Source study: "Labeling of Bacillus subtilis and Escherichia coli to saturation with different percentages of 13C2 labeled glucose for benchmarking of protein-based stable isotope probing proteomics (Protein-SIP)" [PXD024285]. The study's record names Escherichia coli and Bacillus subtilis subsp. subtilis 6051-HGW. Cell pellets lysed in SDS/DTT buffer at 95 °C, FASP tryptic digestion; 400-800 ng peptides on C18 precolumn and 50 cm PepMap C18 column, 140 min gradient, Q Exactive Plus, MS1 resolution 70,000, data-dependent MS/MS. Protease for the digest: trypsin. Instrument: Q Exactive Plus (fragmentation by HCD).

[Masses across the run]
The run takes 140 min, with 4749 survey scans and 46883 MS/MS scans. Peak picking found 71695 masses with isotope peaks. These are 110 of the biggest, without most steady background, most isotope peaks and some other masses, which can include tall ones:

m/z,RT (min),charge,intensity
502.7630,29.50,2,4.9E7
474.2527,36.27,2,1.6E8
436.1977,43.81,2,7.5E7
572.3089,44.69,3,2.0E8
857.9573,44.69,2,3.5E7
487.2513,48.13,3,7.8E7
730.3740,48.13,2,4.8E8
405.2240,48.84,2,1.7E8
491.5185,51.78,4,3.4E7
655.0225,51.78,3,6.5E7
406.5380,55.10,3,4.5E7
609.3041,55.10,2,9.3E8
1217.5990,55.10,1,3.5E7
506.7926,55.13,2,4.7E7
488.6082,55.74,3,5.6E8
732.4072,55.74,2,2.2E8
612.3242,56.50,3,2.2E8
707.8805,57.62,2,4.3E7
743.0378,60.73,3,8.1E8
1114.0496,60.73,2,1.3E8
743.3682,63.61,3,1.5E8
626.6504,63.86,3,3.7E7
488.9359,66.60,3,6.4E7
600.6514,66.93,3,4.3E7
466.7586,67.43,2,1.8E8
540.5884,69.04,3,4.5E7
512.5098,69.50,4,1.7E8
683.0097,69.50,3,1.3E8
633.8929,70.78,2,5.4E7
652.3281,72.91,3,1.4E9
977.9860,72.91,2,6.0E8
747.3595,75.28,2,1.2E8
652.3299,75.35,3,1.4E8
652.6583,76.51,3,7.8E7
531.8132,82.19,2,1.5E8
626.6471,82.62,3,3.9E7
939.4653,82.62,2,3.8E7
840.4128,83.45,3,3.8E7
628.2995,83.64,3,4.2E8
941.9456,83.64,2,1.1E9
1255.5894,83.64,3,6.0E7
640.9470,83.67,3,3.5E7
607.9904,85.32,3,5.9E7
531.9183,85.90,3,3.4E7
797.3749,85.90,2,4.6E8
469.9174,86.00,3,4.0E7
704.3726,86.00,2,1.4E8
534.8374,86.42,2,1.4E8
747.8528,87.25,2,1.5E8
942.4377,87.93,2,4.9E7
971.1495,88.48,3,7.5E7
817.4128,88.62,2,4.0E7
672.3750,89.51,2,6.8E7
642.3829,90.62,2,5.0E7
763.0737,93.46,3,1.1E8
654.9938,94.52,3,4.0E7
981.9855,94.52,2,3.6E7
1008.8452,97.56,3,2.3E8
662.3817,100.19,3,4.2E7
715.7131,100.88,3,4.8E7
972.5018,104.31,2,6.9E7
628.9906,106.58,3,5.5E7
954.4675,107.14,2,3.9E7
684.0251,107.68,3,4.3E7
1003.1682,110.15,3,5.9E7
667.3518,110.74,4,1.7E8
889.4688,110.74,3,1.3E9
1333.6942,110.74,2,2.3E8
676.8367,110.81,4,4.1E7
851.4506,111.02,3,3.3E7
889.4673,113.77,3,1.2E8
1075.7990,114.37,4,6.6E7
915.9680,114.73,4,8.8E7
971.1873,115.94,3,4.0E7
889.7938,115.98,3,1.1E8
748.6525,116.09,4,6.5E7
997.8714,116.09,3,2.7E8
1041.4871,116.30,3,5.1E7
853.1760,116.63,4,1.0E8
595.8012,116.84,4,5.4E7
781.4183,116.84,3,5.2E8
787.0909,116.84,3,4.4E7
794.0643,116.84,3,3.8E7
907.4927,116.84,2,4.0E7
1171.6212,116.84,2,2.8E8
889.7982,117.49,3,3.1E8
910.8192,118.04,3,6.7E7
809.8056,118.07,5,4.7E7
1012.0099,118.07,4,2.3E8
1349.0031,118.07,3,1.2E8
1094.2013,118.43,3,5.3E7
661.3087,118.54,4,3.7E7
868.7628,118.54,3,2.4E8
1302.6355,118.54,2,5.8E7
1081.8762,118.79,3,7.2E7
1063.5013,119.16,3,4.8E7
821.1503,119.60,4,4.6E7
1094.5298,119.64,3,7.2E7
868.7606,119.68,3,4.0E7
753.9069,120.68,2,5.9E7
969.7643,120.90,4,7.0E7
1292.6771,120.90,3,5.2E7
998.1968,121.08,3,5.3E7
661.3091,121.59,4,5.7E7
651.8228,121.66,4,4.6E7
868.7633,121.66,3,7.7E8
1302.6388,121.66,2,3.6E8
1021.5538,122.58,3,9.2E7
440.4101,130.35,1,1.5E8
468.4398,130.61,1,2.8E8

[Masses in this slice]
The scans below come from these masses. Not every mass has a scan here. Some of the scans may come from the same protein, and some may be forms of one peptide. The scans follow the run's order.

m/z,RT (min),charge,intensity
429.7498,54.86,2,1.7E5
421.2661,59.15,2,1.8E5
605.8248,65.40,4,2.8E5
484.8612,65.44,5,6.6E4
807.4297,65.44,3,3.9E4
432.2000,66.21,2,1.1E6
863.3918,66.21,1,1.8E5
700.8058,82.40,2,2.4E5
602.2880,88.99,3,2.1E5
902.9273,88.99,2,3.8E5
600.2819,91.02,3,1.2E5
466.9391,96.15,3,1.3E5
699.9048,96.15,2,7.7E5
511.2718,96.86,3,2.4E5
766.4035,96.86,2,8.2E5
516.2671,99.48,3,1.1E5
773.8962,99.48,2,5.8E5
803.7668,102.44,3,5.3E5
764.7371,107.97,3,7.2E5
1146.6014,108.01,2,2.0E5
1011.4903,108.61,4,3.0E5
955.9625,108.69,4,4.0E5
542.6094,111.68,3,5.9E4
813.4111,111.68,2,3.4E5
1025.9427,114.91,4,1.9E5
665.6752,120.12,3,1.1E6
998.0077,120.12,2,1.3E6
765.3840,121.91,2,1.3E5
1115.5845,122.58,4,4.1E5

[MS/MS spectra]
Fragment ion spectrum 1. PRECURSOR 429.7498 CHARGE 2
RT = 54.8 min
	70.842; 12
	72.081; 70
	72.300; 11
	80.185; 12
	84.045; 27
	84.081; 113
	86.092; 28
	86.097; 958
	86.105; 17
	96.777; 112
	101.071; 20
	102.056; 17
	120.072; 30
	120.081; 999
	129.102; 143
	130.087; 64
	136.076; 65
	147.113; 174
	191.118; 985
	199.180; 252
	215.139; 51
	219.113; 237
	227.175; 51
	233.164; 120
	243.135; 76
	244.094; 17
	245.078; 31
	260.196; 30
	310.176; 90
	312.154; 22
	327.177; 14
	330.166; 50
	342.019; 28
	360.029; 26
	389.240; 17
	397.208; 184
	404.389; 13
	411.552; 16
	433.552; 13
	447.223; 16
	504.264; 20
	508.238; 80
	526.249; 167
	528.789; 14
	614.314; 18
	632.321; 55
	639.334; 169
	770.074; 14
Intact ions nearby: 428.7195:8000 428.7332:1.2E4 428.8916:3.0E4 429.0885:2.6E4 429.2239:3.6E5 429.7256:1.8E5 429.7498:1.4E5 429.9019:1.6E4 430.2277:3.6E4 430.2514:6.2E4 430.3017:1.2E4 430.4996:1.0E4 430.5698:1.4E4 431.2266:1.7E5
Matches:
* LLQDELK - 95%
From: Chemotaxis protein CheV (cheV, P37599) (or a close relative)
Interpreted peaks: E-H2O immonium = 84.045, K-NH3 immonium = 84.081, L/I immonium = 86.097, Q immonium = 101.071, E immonium = 102.056, y1-H2O = 129.102, y1-NH3 = 130.087, y1 = 147.113, a2 = 199.180, b2 = 227.175, y2 = 260.196, y3 = 389.240, y4 = 504.264, y5-H2O = 614.314, y5 = 632.321

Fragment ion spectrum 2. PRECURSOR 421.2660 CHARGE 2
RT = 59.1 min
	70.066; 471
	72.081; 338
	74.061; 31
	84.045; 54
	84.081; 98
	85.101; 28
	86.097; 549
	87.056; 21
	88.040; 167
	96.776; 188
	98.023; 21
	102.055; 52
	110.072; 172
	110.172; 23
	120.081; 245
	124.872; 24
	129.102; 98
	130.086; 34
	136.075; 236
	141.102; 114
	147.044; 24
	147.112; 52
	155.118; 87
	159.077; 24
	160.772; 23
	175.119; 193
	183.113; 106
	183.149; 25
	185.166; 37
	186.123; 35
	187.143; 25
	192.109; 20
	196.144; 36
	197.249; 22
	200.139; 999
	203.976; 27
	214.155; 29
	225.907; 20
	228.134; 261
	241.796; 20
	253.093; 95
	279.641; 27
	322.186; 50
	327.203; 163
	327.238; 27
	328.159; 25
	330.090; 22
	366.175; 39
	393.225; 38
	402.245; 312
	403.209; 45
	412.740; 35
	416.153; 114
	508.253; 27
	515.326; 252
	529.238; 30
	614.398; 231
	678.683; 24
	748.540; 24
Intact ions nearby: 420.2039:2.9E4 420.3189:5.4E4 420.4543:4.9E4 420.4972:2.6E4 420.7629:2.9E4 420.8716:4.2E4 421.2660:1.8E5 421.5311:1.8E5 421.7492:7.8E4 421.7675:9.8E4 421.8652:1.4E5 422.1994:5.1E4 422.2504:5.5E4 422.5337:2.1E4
Matches:
* NIVLGVAR - 85%
* something else - 15%
From: Fe(3+)-citrate-binding protein YfmC (yfmC, O34348)
Interpreted peaks: V immonium = 72.081, L/I immonium = 86.097, a1 = 87.056, y1 = 175.119, a2 = 200.139, b2 = 228.134, b3 = 327.203, y4 = 402.245, y5 = 515.326, y6 = 614.398
Probable co-eluting peptide: YDHLPEDAFR, charge 3, m/z 421.53; its peaks: y2 = 322.186, y3 = 393.225, b3 = 416.153, y4 = 508.253, b4 = 529.238

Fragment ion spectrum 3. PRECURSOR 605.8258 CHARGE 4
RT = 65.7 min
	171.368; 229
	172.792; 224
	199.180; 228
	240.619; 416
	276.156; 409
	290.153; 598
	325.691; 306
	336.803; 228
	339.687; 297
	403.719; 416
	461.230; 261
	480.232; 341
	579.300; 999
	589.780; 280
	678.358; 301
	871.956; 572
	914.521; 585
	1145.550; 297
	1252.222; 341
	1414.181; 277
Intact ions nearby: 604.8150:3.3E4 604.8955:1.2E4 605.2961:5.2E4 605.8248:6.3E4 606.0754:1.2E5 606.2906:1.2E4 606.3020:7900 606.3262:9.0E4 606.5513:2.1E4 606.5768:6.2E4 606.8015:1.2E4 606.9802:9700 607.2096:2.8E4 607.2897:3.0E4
Matches:
* HRGEVVGADEQISKPEISDLIK - 90%
From: Chemotaxis protein CheV (cheV, P37599)
Interpreted peaks: b4 2+ = 240.619, b2-H2O = 276.156, b5 2+ = 290.153, b6 2+ = 339.687, b8 2+ = 403.719, b9 2+ = 461.230, b4 = 480.232, b5 = 579.300, b11 2+ = 589.780, y16 2+ = 871.956, y8 = 914.521

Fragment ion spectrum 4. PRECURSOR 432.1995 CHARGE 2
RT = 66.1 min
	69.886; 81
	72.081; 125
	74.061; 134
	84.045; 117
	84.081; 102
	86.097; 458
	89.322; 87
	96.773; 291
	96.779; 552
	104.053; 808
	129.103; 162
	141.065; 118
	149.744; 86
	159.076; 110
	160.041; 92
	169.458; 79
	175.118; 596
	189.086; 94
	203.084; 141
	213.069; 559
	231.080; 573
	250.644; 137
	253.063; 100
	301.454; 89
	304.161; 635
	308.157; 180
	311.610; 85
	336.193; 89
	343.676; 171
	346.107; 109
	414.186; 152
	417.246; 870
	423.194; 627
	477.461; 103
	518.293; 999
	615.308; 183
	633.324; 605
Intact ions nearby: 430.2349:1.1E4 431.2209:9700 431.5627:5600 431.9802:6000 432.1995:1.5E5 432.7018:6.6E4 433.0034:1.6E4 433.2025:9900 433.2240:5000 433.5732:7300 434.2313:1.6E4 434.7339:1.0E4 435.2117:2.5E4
Matches:
* AMLEDER - 85%
* something else - 15%
From: Uncharacterized protein (ECs_2621, A0A0H3JET8, Escherichia coli)
Interpreted peaks: E-H2O immonium = 84.045, L/I immonium = 86.097, M immonium = 104.053, y1 = 175.118, b2 = 203.084, y2 = 304.161, precursor-H2O 2+ = 423.194

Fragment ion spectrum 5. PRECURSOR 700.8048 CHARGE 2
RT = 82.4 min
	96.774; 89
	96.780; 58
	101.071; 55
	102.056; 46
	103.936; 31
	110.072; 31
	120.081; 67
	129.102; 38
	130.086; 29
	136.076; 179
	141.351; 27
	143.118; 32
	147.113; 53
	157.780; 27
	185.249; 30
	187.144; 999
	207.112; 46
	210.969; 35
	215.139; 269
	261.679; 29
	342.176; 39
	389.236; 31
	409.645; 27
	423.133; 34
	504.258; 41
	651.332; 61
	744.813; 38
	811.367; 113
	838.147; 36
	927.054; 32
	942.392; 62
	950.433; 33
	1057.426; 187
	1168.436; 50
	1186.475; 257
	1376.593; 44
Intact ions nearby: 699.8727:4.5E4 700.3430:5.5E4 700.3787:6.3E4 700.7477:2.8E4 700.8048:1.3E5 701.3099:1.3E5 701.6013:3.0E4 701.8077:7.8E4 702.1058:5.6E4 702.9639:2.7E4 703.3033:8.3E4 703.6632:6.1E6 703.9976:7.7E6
Matches:
* TLEDMC(cam)FDIEK - 99%
From: Transcriptional repressor NrdR (nrdR, Q45549)
Interpreted peaks: E immonium = 102.056, F immonium = 120.081, y1-H2O = 129.102, y1-NH3 = 130.086, y1 = 147.113, a2 = 187.144, b2 = 215.139, y3 = 389.236, int C(cam)FD = 423.133, y4 = 504.258, y5 = 651.332, y6 = 811.367, y7 = 942.392, y8 = 1057.426, y9 = 1186.475

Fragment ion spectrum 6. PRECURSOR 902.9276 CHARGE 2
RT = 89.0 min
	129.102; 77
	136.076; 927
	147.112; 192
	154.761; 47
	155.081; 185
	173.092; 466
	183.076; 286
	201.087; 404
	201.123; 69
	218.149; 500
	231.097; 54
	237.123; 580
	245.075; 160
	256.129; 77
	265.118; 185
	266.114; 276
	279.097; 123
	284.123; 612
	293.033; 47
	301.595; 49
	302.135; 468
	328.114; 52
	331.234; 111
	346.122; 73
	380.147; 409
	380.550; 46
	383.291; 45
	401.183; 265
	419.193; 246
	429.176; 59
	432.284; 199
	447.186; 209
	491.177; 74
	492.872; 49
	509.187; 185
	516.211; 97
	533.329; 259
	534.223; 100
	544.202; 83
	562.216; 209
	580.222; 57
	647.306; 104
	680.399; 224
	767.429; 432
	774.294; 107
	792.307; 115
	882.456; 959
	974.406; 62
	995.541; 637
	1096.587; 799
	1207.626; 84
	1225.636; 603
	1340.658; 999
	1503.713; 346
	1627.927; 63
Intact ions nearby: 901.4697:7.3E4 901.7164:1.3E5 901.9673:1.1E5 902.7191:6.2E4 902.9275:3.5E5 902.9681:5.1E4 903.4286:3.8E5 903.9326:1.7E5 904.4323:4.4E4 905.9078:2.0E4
Matches:
* EATYDETIDSFTTIAK - 99%
From: Fe(3+)-citrate-binding protein YfmC (yfmC, O34348)
Interpreted peaks: y1-H2O = 129.102, Y immonium = 136.076, y1 = 147.112, a2 = 173.092, b2-H2O = 183.076, b2 = 201.087, y2-NH3 = 201.123, y2 = 218.149, int ET = 231.097, int TY-CO = 237.123, int DE = 245.075, int TY = 265.118, int YD = 279.097, b3-H2O = 284.123, b3 = 302.135, int DET-H2O = 328.114, y3 = 331.234, int DET = 346.122, int TYD = 380.147, y4 = 432.284, b4-H2O = 447.186, int TYDE = 509.187, y5 = 533.329, b5-H2O = 562.216, b5 = 580.222, y6 = 680.399, y7 = 767.429, b7-H2O = 792.307, y8 = 882.456, y9 = 995.541, y10 = 1096.587, y11-H2O = 1207.626, y11 = 1225.636, y12 = 1340.658, y13 = 1503.713

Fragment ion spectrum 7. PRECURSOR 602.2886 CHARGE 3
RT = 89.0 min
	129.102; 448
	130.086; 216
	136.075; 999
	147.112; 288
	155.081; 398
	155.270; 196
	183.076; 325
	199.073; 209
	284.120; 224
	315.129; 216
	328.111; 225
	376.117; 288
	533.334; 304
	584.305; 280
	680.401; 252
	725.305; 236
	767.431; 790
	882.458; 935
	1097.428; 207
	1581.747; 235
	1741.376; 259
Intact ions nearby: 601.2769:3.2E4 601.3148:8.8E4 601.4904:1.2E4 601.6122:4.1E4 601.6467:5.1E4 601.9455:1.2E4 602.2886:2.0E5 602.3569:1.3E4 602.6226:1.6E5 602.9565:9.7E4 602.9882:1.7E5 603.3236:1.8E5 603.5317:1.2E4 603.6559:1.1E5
Same neutral mass as scan 6, in a different charge state and at about the same time. The peaks in common include scan 6's y1, y5, y6, y7 and y8.
Matches:
* EATYDETIDSFTTIAK - 90%
From: Fe(3+)-citrate-binding protein YfmC (yfmC, O34348)
Interpreted peaks: y1-H2O = 129.102, y1-NH3 = 130.086, Y immonium = 136.075, y1 = 147.112, b2-H2O = 183.076, b3-H2O = 284.120, y5 = 533.334, y6 = 680.401, y7 = 767.431, y8 = 882.458

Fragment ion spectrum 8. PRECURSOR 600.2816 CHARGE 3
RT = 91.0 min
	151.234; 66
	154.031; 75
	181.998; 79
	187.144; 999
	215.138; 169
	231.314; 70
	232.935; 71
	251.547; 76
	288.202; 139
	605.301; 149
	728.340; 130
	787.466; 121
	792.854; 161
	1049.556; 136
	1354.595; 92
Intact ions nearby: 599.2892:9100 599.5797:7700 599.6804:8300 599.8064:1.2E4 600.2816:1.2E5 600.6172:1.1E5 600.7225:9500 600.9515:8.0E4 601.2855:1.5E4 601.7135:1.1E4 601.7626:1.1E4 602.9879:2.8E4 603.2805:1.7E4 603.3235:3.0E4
Against scan 5, the neutral mass is about 398.23 Da heavier. Shared peaks include scan 5's b2. Moved by the same mass: scan 5's y3 to 787.466 (y6 here), y5 to 1049.556 (y8 here).
Matches:
* TLEDMC(cam)FDIEKELR - 90%
From: Transcriptional repressor NrdR (nrdR, Q45549)
Interpreted peaks: a2 = 187.144, b2 = 215.138, y2 = 288.202, y9 2+ = 605.301, y11 2+ = 728.340, y6 = 787.466, y12 2+ = 792.854, y8 = 1049.556

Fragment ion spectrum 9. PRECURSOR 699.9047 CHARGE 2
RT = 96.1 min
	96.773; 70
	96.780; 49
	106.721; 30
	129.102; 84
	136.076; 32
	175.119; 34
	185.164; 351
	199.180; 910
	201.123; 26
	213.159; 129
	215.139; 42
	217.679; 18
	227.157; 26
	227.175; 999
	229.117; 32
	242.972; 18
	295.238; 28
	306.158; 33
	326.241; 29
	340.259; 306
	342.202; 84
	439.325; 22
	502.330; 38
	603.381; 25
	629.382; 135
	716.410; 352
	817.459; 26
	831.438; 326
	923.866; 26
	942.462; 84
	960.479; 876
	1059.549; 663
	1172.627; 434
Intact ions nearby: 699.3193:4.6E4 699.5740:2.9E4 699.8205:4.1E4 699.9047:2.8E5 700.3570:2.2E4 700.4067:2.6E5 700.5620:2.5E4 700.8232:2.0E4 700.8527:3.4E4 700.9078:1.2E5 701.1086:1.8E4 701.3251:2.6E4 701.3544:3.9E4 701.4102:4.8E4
Matches:
* LIIVEDSPLLMR - 99%
From: Chemotaxis protein CheV (cheV, P37599)
Interpreted peaks: y1 = 175.119, int IV-CO = 185.164, a2 = 199.180, int VE-CO = 201.123, int IV = 213.159, b2 = 227.175, int VE = 229.117, y2 = 306.158, int IIV = 326.241, b3 = 340.259, int IVE = 342.202, b4 = 439.325, y5 = 629.382, y6 = 716.410, y7 = 831.438, y8-H2O = 942.462, y8 = 960.479, y9 = 1059.549, y10 = 1172.627

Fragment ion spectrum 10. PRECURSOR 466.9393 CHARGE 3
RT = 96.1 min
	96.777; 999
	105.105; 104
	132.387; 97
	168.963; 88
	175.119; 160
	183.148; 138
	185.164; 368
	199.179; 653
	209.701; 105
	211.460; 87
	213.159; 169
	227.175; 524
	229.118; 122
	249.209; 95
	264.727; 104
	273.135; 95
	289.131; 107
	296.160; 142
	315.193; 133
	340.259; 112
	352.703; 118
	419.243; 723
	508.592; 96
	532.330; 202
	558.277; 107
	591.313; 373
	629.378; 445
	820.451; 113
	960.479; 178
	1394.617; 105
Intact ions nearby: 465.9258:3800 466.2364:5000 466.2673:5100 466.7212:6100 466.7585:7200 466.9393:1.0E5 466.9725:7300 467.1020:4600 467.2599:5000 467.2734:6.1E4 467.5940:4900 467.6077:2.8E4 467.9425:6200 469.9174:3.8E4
The same neutral mass as scan 9, at another charge and at about the same time. The peaks in common include that scan's b2, b3, y1, y5 and y8.
Matches:
* LIIVEDSPLLMR - 99%
From: Chemotaxis protein CheV (cheV, P37599)
Interpreted peaks: y1 = 175.119, int IV-CO = 185.164, a2 = 199.179, int IV = 213.159, b2 = 227.175, int VE = 229.118, y2-NH3 = 289.131, y5 2+ = 315.193, b3 = 340.259, y3 = 419.243, y4 = 532.330, y5 = 629.378, y8 = 960.479

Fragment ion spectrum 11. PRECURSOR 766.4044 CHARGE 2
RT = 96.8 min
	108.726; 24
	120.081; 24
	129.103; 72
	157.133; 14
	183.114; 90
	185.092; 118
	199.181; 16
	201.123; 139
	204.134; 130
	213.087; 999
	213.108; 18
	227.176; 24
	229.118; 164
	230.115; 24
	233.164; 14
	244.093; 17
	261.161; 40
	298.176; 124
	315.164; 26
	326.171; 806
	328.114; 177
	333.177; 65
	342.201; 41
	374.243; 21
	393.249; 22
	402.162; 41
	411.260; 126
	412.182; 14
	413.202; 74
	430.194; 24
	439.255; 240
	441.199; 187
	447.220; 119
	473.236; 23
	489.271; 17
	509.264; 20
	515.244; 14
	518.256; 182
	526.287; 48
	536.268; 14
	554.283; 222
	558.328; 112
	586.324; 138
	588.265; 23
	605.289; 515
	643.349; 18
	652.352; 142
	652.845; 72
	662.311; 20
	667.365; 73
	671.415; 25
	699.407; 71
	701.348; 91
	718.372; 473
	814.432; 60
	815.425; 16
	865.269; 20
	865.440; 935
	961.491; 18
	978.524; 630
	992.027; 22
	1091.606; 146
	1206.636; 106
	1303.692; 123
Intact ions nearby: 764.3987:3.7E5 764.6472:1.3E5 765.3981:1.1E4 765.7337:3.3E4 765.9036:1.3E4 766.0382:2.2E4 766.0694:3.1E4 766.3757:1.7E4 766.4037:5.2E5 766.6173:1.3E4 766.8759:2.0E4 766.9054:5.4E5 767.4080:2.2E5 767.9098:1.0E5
Matches:
* IDPDILFISANEGK - 99%
From: Fe(3+)-citrate-binding protein YfmC (yfmC, O34348)
Interpreted peaks: F immonium = 120.081, y1-H2O = 129.103, int DP-CO = 185.092, int IL-CO = 199.181, a2 = 201.123, y2 = 204.134, int DP = 213.087, int IL = 227.176, b2 = 229.118, int LF-CO = 233.164, int NE = 244.093, int LF = 261.161, a3 = 298.176, y3-H2O = 315.164, b3 = 326.171, int DPD = 328.114, y3 = 333.177, int DIL = 342.201, int ILF = 374.243, int SANE = 402.162, a4 = 413.202, y4-NH3 = 430.194, int PDIL = 439.255, b4 = 441.199, y4 = 447.220, int DILF = 489.271, y5 = 518.256, a5 = 526.287, b5-H2O = 536.268, b5 = 554.283, int PDILF = 586.324, y6-NH3 = 588.265, y6 = 605.289, y12-H2O 2+ = 643.349, y12 2+ = 652.352, b6 = 667.365, int PDILFI = 699.407, y7-NH3 = 701.348, y7 = 718.372, b7 = 814.432, y8 = 865.440, y9-NH3 = 961.491, y9 = 978.524, y10 = 1091.606, y11 = 1206.636, y12 = 1303.692

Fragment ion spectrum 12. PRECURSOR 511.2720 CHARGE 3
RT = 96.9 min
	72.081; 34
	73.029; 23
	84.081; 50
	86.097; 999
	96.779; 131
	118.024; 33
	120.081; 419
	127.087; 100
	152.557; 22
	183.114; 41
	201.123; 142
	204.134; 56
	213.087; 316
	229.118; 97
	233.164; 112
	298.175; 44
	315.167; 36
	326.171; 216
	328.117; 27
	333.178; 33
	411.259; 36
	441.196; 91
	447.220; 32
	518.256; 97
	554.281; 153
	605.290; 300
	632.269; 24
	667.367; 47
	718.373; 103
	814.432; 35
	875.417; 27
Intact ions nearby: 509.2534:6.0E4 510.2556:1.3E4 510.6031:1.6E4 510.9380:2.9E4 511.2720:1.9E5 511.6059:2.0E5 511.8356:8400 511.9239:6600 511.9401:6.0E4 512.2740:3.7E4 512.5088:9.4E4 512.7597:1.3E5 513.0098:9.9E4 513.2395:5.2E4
Same neutral mass as scan 11, in a different charge state and at about the same time. Shared peaks include that scan's b6, b7, y2, y3, y4, y5, y6 and y7.
Matches:
* IDPDILFISANEGK - 99%
From: Fe(3+)-citrate-binding protein YfmC (yfmC, O34348)
Interpreted peaks: K-NH3 immonium = 84.081, L/I immonium = 86.097, F immonium = 120.081, a2 = 201.123, y2 = 204.134, int DP = 213.087, b2 = 229.118, a3 = 298.175, y3-H2O = 315.167, b3 = 326.171, y3 = 333.178, b4 = 441.196, y4 = 447.220, y5 = 518.256, b5 = 554.281, y6 = 605.290, b6 = 667.367, y7 = 718.373, b7 = 814.432

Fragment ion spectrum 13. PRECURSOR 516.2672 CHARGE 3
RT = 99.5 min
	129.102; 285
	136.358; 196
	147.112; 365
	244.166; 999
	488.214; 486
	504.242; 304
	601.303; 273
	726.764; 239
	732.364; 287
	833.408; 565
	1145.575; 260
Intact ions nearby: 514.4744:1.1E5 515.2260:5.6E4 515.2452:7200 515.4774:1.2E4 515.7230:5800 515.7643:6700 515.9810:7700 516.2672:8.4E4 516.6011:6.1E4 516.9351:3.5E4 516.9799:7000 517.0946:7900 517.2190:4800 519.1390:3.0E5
Matches:
* QIDMIITDIEMPK - 99%
From: Chemotaxis protein CheV (cheV, P37599)
Interpreted peaks: y1-H2O = 129.102, y1 = 147.112, y2 = 244.166, b4 = 488.214, y4 = 504.242, b5 = 601.303, y6 = 732.364, y7 = 833.408

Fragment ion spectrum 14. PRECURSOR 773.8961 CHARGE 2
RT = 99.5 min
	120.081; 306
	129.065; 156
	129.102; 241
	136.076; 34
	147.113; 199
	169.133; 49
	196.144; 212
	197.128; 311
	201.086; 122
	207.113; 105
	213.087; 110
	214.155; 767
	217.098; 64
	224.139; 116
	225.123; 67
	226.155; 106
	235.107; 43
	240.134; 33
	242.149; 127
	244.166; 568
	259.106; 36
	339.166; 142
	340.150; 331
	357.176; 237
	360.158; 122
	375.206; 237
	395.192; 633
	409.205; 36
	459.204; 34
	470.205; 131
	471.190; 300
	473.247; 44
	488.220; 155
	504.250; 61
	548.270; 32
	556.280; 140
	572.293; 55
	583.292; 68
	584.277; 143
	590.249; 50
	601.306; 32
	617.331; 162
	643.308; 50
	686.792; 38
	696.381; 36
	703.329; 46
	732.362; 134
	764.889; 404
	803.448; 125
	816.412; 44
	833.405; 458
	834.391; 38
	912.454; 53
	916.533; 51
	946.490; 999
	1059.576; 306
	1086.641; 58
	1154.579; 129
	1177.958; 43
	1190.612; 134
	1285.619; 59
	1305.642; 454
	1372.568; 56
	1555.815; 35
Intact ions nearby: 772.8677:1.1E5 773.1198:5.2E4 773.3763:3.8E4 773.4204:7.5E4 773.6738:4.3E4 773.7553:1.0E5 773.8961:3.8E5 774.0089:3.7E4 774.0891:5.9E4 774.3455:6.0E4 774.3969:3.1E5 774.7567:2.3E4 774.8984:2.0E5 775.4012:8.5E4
Same neutral mass as scan 13, at another charge and at about the same time. Recurring here: scan 13's b4, b5, y1, y2, y4, y6 and y7.
Matches:
* QIDMIITDIEMPK - 99%
From: Chemotaxis protein CheV (cheV, P37599)
Interpreted peaks: y1-H2O = 129.102, y1 = 147.113, a2 = 214.155, b2-H2O = 224.139, b2-NH3 = 225.123, y2-H2O = 226.155, b2 = 242.149, y2 = 244.166, b3-H2O = 339.166, b3-NH3 = 340.150, b3 = 357.176, int IDM = 360.158, y3 = 375.206, b4-H2O = 470.205, b4-NH3 = 471.190, b4 = 488.220, y4 = 504.250, b5-H2O = 583.292, b5-NH3 = 584.277, b5 = 601.306, y5 = 617.331, b6-H2O = 696.381, y6 = 732.362, precursor-H2O 2+ = 764.889, y7 = 833.405, b8-H2O = 912.454, y8 = 946.490, y9 = 1059.576, b10-H2O = 1154.579, y10 = 1190.612, b11-H2O = 1285.619, y11 = 1305.642

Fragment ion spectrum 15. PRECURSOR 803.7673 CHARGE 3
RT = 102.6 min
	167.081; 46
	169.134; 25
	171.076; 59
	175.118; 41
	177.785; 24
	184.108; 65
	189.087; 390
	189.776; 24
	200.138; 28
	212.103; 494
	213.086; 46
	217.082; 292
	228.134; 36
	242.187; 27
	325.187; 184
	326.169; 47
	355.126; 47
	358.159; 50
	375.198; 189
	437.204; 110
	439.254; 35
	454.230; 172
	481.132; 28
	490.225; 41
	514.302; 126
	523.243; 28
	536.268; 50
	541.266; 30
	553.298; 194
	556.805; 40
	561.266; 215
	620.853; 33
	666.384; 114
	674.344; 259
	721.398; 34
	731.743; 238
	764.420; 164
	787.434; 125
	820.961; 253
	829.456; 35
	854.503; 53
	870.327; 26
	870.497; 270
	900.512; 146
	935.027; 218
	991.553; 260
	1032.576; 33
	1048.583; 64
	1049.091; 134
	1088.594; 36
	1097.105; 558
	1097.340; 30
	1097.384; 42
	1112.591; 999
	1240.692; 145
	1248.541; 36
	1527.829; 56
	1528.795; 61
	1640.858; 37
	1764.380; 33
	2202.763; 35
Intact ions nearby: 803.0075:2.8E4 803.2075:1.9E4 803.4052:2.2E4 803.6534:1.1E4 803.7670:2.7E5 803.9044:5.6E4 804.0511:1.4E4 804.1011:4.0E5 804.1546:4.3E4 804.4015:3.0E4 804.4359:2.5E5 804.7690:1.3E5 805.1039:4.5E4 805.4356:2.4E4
Matches:
* SEPNLEVISSLKPDLIIADAER - 99%
From: Fe(3+)-citrate-binding protein YfmC (yfmC, O34348)
Interpreted peaks: y1 = 175.118, int PN-CO = 184.108, a2 = 189.087, int NL-CO = 200.138, int PN = 212.103, int PD = 213.086, b2 = 217.082, int NL = 228.134, int LK = 242.187, int PNL = 325.187, int PDL = 326.169, y3 = 375.198, int PDLI = 439.254, int EPNL = 454.230, y4 = 490.225, b5-H2O = 523.243, b5 = 541.266, int PNLEV = 553.298, y10 2+ = 556.805, y5 = 561.266, y11 2+ = 620.853, int PNLEVI = 666.384, y6 = 674.344, y20 3+ = 731.743, y14 2+ = 764.420, y7 = 787.434, y15 2+ = 820.961, y16 2+ = 870.497, y8 = 900.512, y17 2+ = 935.027, y18 2+ = 991.553, y19 2+ = 1048.583, y19 2+ 13C = 1049.091, y20-NH3 2+ = 1088.594, y20 2+ = 1097.105, y10 = 1112.591, y11 = 1240.692, y14 = 1527.829

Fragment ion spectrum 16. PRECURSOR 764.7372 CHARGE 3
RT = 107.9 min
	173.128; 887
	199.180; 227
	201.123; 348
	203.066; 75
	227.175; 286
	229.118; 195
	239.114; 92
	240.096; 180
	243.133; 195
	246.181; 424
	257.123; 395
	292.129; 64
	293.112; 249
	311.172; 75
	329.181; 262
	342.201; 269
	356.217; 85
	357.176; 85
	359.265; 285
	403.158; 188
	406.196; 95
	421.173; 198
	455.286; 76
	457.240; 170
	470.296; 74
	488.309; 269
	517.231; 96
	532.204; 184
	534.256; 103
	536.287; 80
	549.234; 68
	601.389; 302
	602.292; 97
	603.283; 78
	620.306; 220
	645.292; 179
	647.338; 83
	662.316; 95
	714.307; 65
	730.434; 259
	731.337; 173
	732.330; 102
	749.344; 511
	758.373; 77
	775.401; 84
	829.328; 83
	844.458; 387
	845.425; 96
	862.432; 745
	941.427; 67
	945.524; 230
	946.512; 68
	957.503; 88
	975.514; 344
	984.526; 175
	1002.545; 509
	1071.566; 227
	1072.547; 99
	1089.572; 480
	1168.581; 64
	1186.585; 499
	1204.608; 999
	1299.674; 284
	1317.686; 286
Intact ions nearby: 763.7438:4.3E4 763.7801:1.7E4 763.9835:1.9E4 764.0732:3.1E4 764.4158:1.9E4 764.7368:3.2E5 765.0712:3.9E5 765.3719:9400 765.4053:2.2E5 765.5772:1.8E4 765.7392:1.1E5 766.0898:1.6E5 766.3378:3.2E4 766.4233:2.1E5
Matches:
* SLQQYEILLDSGTNELEIVK - 99%
From: Chemotaxis protein CheV (cheV, P37599)
Interpreted peaks: a2 = 173.128, int IL-CO = 199.180, b2 = 201.123, int DS = 203.066, int IL = 227.175, int LD = 229.118, int EI = 243.133, y2 = 246.181, int QQ = 257.123, int QY = 292.129, int YE = 293.112, b3-H2O = 311.172, b3 = 329.181, int LLD = 342.201, int EIL = 356.217, int NEL = 357.176, y3 = 359.265, int QYE-H2O = 403.158, int YEI = 406.196, int QYE = 421.173, int ILLD = 455.286, b4 = 457.240, y4-H2O = 470.296, y4 = 488.309, int QYEI = 534.256, y10-H2O 2+ = 536.287, y5 = 601.389, b5-H2O = 602.292, b5 = 620.306, y6 = 730.434, b6-H2O = 731.337, b6 = 749.344, b7 = 862.432, y8 = 945.524, b8-H2O = 957.503, b8 = 975.514, y9-H2O = 984.526, y9 = 1002.545, b9-NH3 = 1071.566, y10-NH3 = 1072.547, y10 = 1089.572, y11 = 1204.608, y12-H2O = 1299.674, y12 = 1317.686

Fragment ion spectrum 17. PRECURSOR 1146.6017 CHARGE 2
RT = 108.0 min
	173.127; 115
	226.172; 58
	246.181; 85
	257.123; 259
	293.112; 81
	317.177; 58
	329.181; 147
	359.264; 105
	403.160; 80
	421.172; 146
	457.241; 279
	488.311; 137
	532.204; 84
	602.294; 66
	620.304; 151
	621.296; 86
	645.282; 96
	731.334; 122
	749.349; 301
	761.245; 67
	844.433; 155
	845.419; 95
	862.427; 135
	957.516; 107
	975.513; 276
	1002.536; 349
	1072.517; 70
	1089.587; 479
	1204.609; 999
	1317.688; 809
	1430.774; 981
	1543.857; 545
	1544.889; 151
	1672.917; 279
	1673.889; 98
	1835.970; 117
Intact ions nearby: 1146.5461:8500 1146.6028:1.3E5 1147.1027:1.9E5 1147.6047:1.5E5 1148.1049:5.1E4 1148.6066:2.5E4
Same neutral mass as scan 16, in a different charge state and at about the same time. Recurring here: that scan's b8, y2, y3, y4, y9, y10, y11 and y12.
Matches:
* SLQQYEILLDSGTNELEIVK - 99%
From: Chemotaxis protein CheV (cheV, P37599)
Interpreted peaks: a2 = 173.127, y2 = 246.181, int QQ = 257.123, int YE = 293.112, b3 = 329.181, y3 = 359.264, int QYE-H2O = 403.160, int QYE = 421.172, b4 = 457.241, y4 = 488.311, b5-H2O = 602.294, b5 = 620.304, b6-H2O = 731.334, b6 = 749.349, b7-H2O = 844.433, b7-NH3 = 845.419, b7 = 862.427, b8-H2O = 957.516, b8 = 975.513, y9 = 1002.536, y10 = 1089.587, y11 = 1204.609, y12 = 1317.688, y13 = 1430.774, y14 = 1543.857, y15 = 1672.917, y16 = 1835.970

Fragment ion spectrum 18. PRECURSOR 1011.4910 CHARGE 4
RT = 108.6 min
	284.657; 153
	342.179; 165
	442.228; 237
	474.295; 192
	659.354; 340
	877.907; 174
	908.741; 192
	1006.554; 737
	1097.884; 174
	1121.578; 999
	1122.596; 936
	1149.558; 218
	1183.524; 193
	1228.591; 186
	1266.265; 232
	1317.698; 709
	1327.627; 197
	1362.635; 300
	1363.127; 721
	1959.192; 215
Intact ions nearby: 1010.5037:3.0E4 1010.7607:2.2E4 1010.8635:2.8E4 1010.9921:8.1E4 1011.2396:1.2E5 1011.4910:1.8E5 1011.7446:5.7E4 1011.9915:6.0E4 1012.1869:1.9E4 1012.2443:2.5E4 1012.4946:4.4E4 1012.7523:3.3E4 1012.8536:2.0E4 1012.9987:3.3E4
Matches: unassigned

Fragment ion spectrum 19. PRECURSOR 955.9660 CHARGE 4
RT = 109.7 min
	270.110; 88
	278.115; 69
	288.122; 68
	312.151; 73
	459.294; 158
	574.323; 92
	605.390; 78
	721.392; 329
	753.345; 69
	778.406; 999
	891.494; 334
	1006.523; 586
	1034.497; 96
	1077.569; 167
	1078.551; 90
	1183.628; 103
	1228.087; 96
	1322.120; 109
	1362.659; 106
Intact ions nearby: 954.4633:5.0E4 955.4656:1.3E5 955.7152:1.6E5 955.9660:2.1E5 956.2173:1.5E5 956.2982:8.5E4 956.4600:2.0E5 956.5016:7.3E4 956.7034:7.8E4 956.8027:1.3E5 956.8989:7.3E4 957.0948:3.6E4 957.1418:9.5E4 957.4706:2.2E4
Matches: unassigned

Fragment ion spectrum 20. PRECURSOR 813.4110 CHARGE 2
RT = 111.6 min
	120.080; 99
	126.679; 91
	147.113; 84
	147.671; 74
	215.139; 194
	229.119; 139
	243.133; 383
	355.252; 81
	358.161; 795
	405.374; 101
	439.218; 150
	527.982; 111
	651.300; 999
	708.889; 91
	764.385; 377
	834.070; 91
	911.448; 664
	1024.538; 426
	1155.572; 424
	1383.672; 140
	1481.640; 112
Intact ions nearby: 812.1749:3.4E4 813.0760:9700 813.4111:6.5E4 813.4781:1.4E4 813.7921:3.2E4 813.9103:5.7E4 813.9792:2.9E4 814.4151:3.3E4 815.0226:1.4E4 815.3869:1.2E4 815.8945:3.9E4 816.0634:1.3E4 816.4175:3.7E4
Matches:
* LEDLMIFLPDYEK - 99%
From: Chemotaxis protein CheV (cheV, P37599)
Interpreted peaks: F immonium = 120.080, y1 = 147.113, a2 = 215.139, int DL = 229.119, b2 = 243.133, b3 = 358.161, y3 = 439.218, y5 = 651.300, y6 = 764.385, y7 = 911.448, y8 = 1024.538, y9 = 1155.572, y11 = 1383.672

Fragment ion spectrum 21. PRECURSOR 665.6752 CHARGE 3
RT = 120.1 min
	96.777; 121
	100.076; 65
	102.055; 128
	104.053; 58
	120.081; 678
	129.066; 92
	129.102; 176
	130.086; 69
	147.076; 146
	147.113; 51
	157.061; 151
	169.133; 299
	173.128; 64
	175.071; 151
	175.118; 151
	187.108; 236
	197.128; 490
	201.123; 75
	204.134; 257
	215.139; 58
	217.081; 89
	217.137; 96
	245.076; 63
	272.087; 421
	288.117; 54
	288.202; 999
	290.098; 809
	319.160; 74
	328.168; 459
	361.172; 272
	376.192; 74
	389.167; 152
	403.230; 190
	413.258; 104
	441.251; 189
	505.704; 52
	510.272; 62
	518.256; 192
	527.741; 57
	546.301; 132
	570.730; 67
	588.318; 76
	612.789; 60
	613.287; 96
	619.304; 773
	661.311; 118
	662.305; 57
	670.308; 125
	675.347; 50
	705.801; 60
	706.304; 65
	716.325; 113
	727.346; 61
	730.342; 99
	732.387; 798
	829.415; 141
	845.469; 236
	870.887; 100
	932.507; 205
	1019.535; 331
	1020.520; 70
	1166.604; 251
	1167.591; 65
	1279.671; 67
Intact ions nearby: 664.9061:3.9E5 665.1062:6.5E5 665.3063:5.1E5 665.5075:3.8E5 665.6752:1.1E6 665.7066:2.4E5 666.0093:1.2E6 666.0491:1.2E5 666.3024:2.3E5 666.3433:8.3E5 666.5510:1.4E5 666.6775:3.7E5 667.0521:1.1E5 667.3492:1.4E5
Matches:
* SSDVPVMIFSSLITDDLR - 99%
From: Chemotaxis protein CheV (cheV, P37599)
Interpreted peaks: M immonium = 104.053, F immonium = 120.081, a2 = 147.076, b2-H2O = 157.061, int VP-CO = 169.133, int SL-CO = 173.128, b2 = 175.071, y1 = 175.118, int VP = 197.128, int SL = 201.123, int IT = 215.139, int TD = 217.081, b3-H2O = 272.087, y2 = 288.202, b3 = 290.098, int PVM = 328.168, a4 = 361.172, b4 = 389.167, y3 = 403.230, int PVMI = 441.251, y9 2+ = 510.272, y4 = 518.256, int PVMIF = 588.318, y5 = 619.304, b7 = 716.325, y6 = 732.387, b8 = 829.415, y7 = 845.469, y8 = 932.507, y9 = 1019.535, y10 = 1166.604

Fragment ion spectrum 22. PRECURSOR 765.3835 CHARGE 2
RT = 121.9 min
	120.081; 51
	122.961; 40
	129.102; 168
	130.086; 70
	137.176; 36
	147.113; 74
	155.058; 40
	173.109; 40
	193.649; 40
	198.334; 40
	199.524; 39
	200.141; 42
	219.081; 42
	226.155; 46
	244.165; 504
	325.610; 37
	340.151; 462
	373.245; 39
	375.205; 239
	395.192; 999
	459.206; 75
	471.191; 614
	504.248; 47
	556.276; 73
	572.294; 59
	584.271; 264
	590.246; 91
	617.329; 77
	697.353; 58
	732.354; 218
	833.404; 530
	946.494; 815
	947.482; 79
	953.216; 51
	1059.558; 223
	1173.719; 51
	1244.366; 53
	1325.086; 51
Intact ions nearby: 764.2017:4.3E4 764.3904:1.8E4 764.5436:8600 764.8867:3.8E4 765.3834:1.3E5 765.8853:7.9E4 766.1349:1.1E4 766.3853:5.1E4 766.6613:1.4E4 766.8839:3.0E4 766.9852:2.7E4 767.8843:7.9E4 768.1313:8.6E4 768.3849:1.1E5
Against scan 14, the neutral mass is about 17.03 Da lighter. Shared peaks include that scan's y2, y3, y4, y5, y6, y7, y8 and y9. Moved by the same mass: that scan's b3 to 340.151, b4 to 471.191, b5 to 584.271.
Matches:
* (pyro)-QIDMIITDIEMPK - 99%
From: Chemotaxis protein CheV (cheV, P37599)
Interpreted peaks: y1-H2O = 129.102, y1-NH3 = 130.086, y1 = 147.113, y2-H2O = 226.155, y2 = 244.165, b3 = 340.151, y3 = 375.205, int TDIE = 459.206, b4 = 471.191, y4 = 504.248, a5 = 556.276, b5 = 584.271, y5 = 617.329, b6 = 697.353, y6 = 732.354, y7 = 833.404, y8 = 946.494, y9 = 1059.558

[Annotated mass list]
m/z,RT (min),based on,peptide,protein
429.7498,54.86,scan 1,LLQDELK,cheV (or a close relative)
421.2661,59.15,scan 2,NIVLGVAR,yfmC
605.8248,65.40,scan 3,HRGEVVGADEQISKPEISDLIK,cheV
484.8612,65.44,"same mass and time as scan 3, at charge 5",HRGEVVGADEQISKPEISDLIK,cheV
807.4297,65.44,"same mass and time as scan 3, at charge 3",HRGEVVGADEQISKPEISDLIK,cheV
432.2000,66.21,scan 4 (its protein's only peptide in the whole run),AMLEDER,Uncharacterized protein (A0A0H3JET8) (rests on one peptide)
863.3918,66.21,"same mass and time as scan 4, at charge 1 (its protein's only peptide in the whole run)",AMLEDER,Uncharacterized protein (A0A0H3JET8) (rests on one peptide)
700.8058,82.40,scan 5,TLEDMC(cam)FDIEK,nrdR
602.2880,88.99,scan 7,EATYDETIDSFTTIAK,yfmC
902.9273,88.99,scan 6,EATYDETIDSFTTIAK,yfmC
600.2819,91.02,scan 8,TLEDMC(cam)FDIEKELR,nrdR
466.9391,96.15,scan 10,LIIVEDSPLLMR,cheV
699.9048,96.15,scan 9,LIIVEDSPLLMR,cheV
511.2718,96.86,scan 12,IDPDILFISANEGK,yfmC
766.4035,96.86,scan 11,IDPDILFISANEGK,yfmC
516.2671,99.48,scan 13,QIDMIITDIEMPK,cheV
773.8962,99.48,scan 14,QIDMIITDIEMPK,cheV
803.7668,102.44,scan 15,SEPNLEVISSLKPDLIIADAER,yfmC
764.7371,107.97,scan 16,SLQQYEILLDSGTNELEIVK,cheV
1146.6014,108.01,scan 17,SLQQYEILLDSGTNELEIVK,cheV
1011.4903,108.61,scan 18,unlabelled,-
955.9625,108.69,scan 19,unlabelled,-
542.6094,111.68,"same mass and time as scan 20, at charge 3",LEDLMIFLPDYEK,cheV
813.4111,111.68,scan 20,LEDLMIFLPDYEK,cheV
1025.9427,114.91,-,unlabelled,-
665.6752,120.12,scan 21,SSDVPVMIFSSLITDDLR,cheV
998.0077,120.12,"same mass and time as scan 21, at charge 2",SSDVPVMIFSSLITDDLR,cheV
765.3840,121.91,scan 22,(pyro)-QIDMIITDIEMPK,cheV
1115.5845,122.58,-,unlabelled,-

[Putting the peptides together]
- Scans 1, 3, 9, 10, 13, 14, 16, 17, 20, 21 and 22: 7 peptides of Chemotaxis protein CheV (cheV, P37599). These scans cover residues 2-21, 135-147, 177-195, 228-240 and 256-295 of its 303 residues. 1 of the peptides could also come from a close relative.
- Scans 2, 6, 7, 11, 12 and 15: 4 peptides of Fe(3+)-citrate-binding protein YfmC (yfmC, O34348). These scans cover residues 108-129, 150-165, 198-205 and 248-261 of its 315 residues.
- Scans 5 and 8: 2 peptides of Transcriptional repressor NrdR (nrdR, Q45549). These scans cover residues 83-96 of its 152 residues.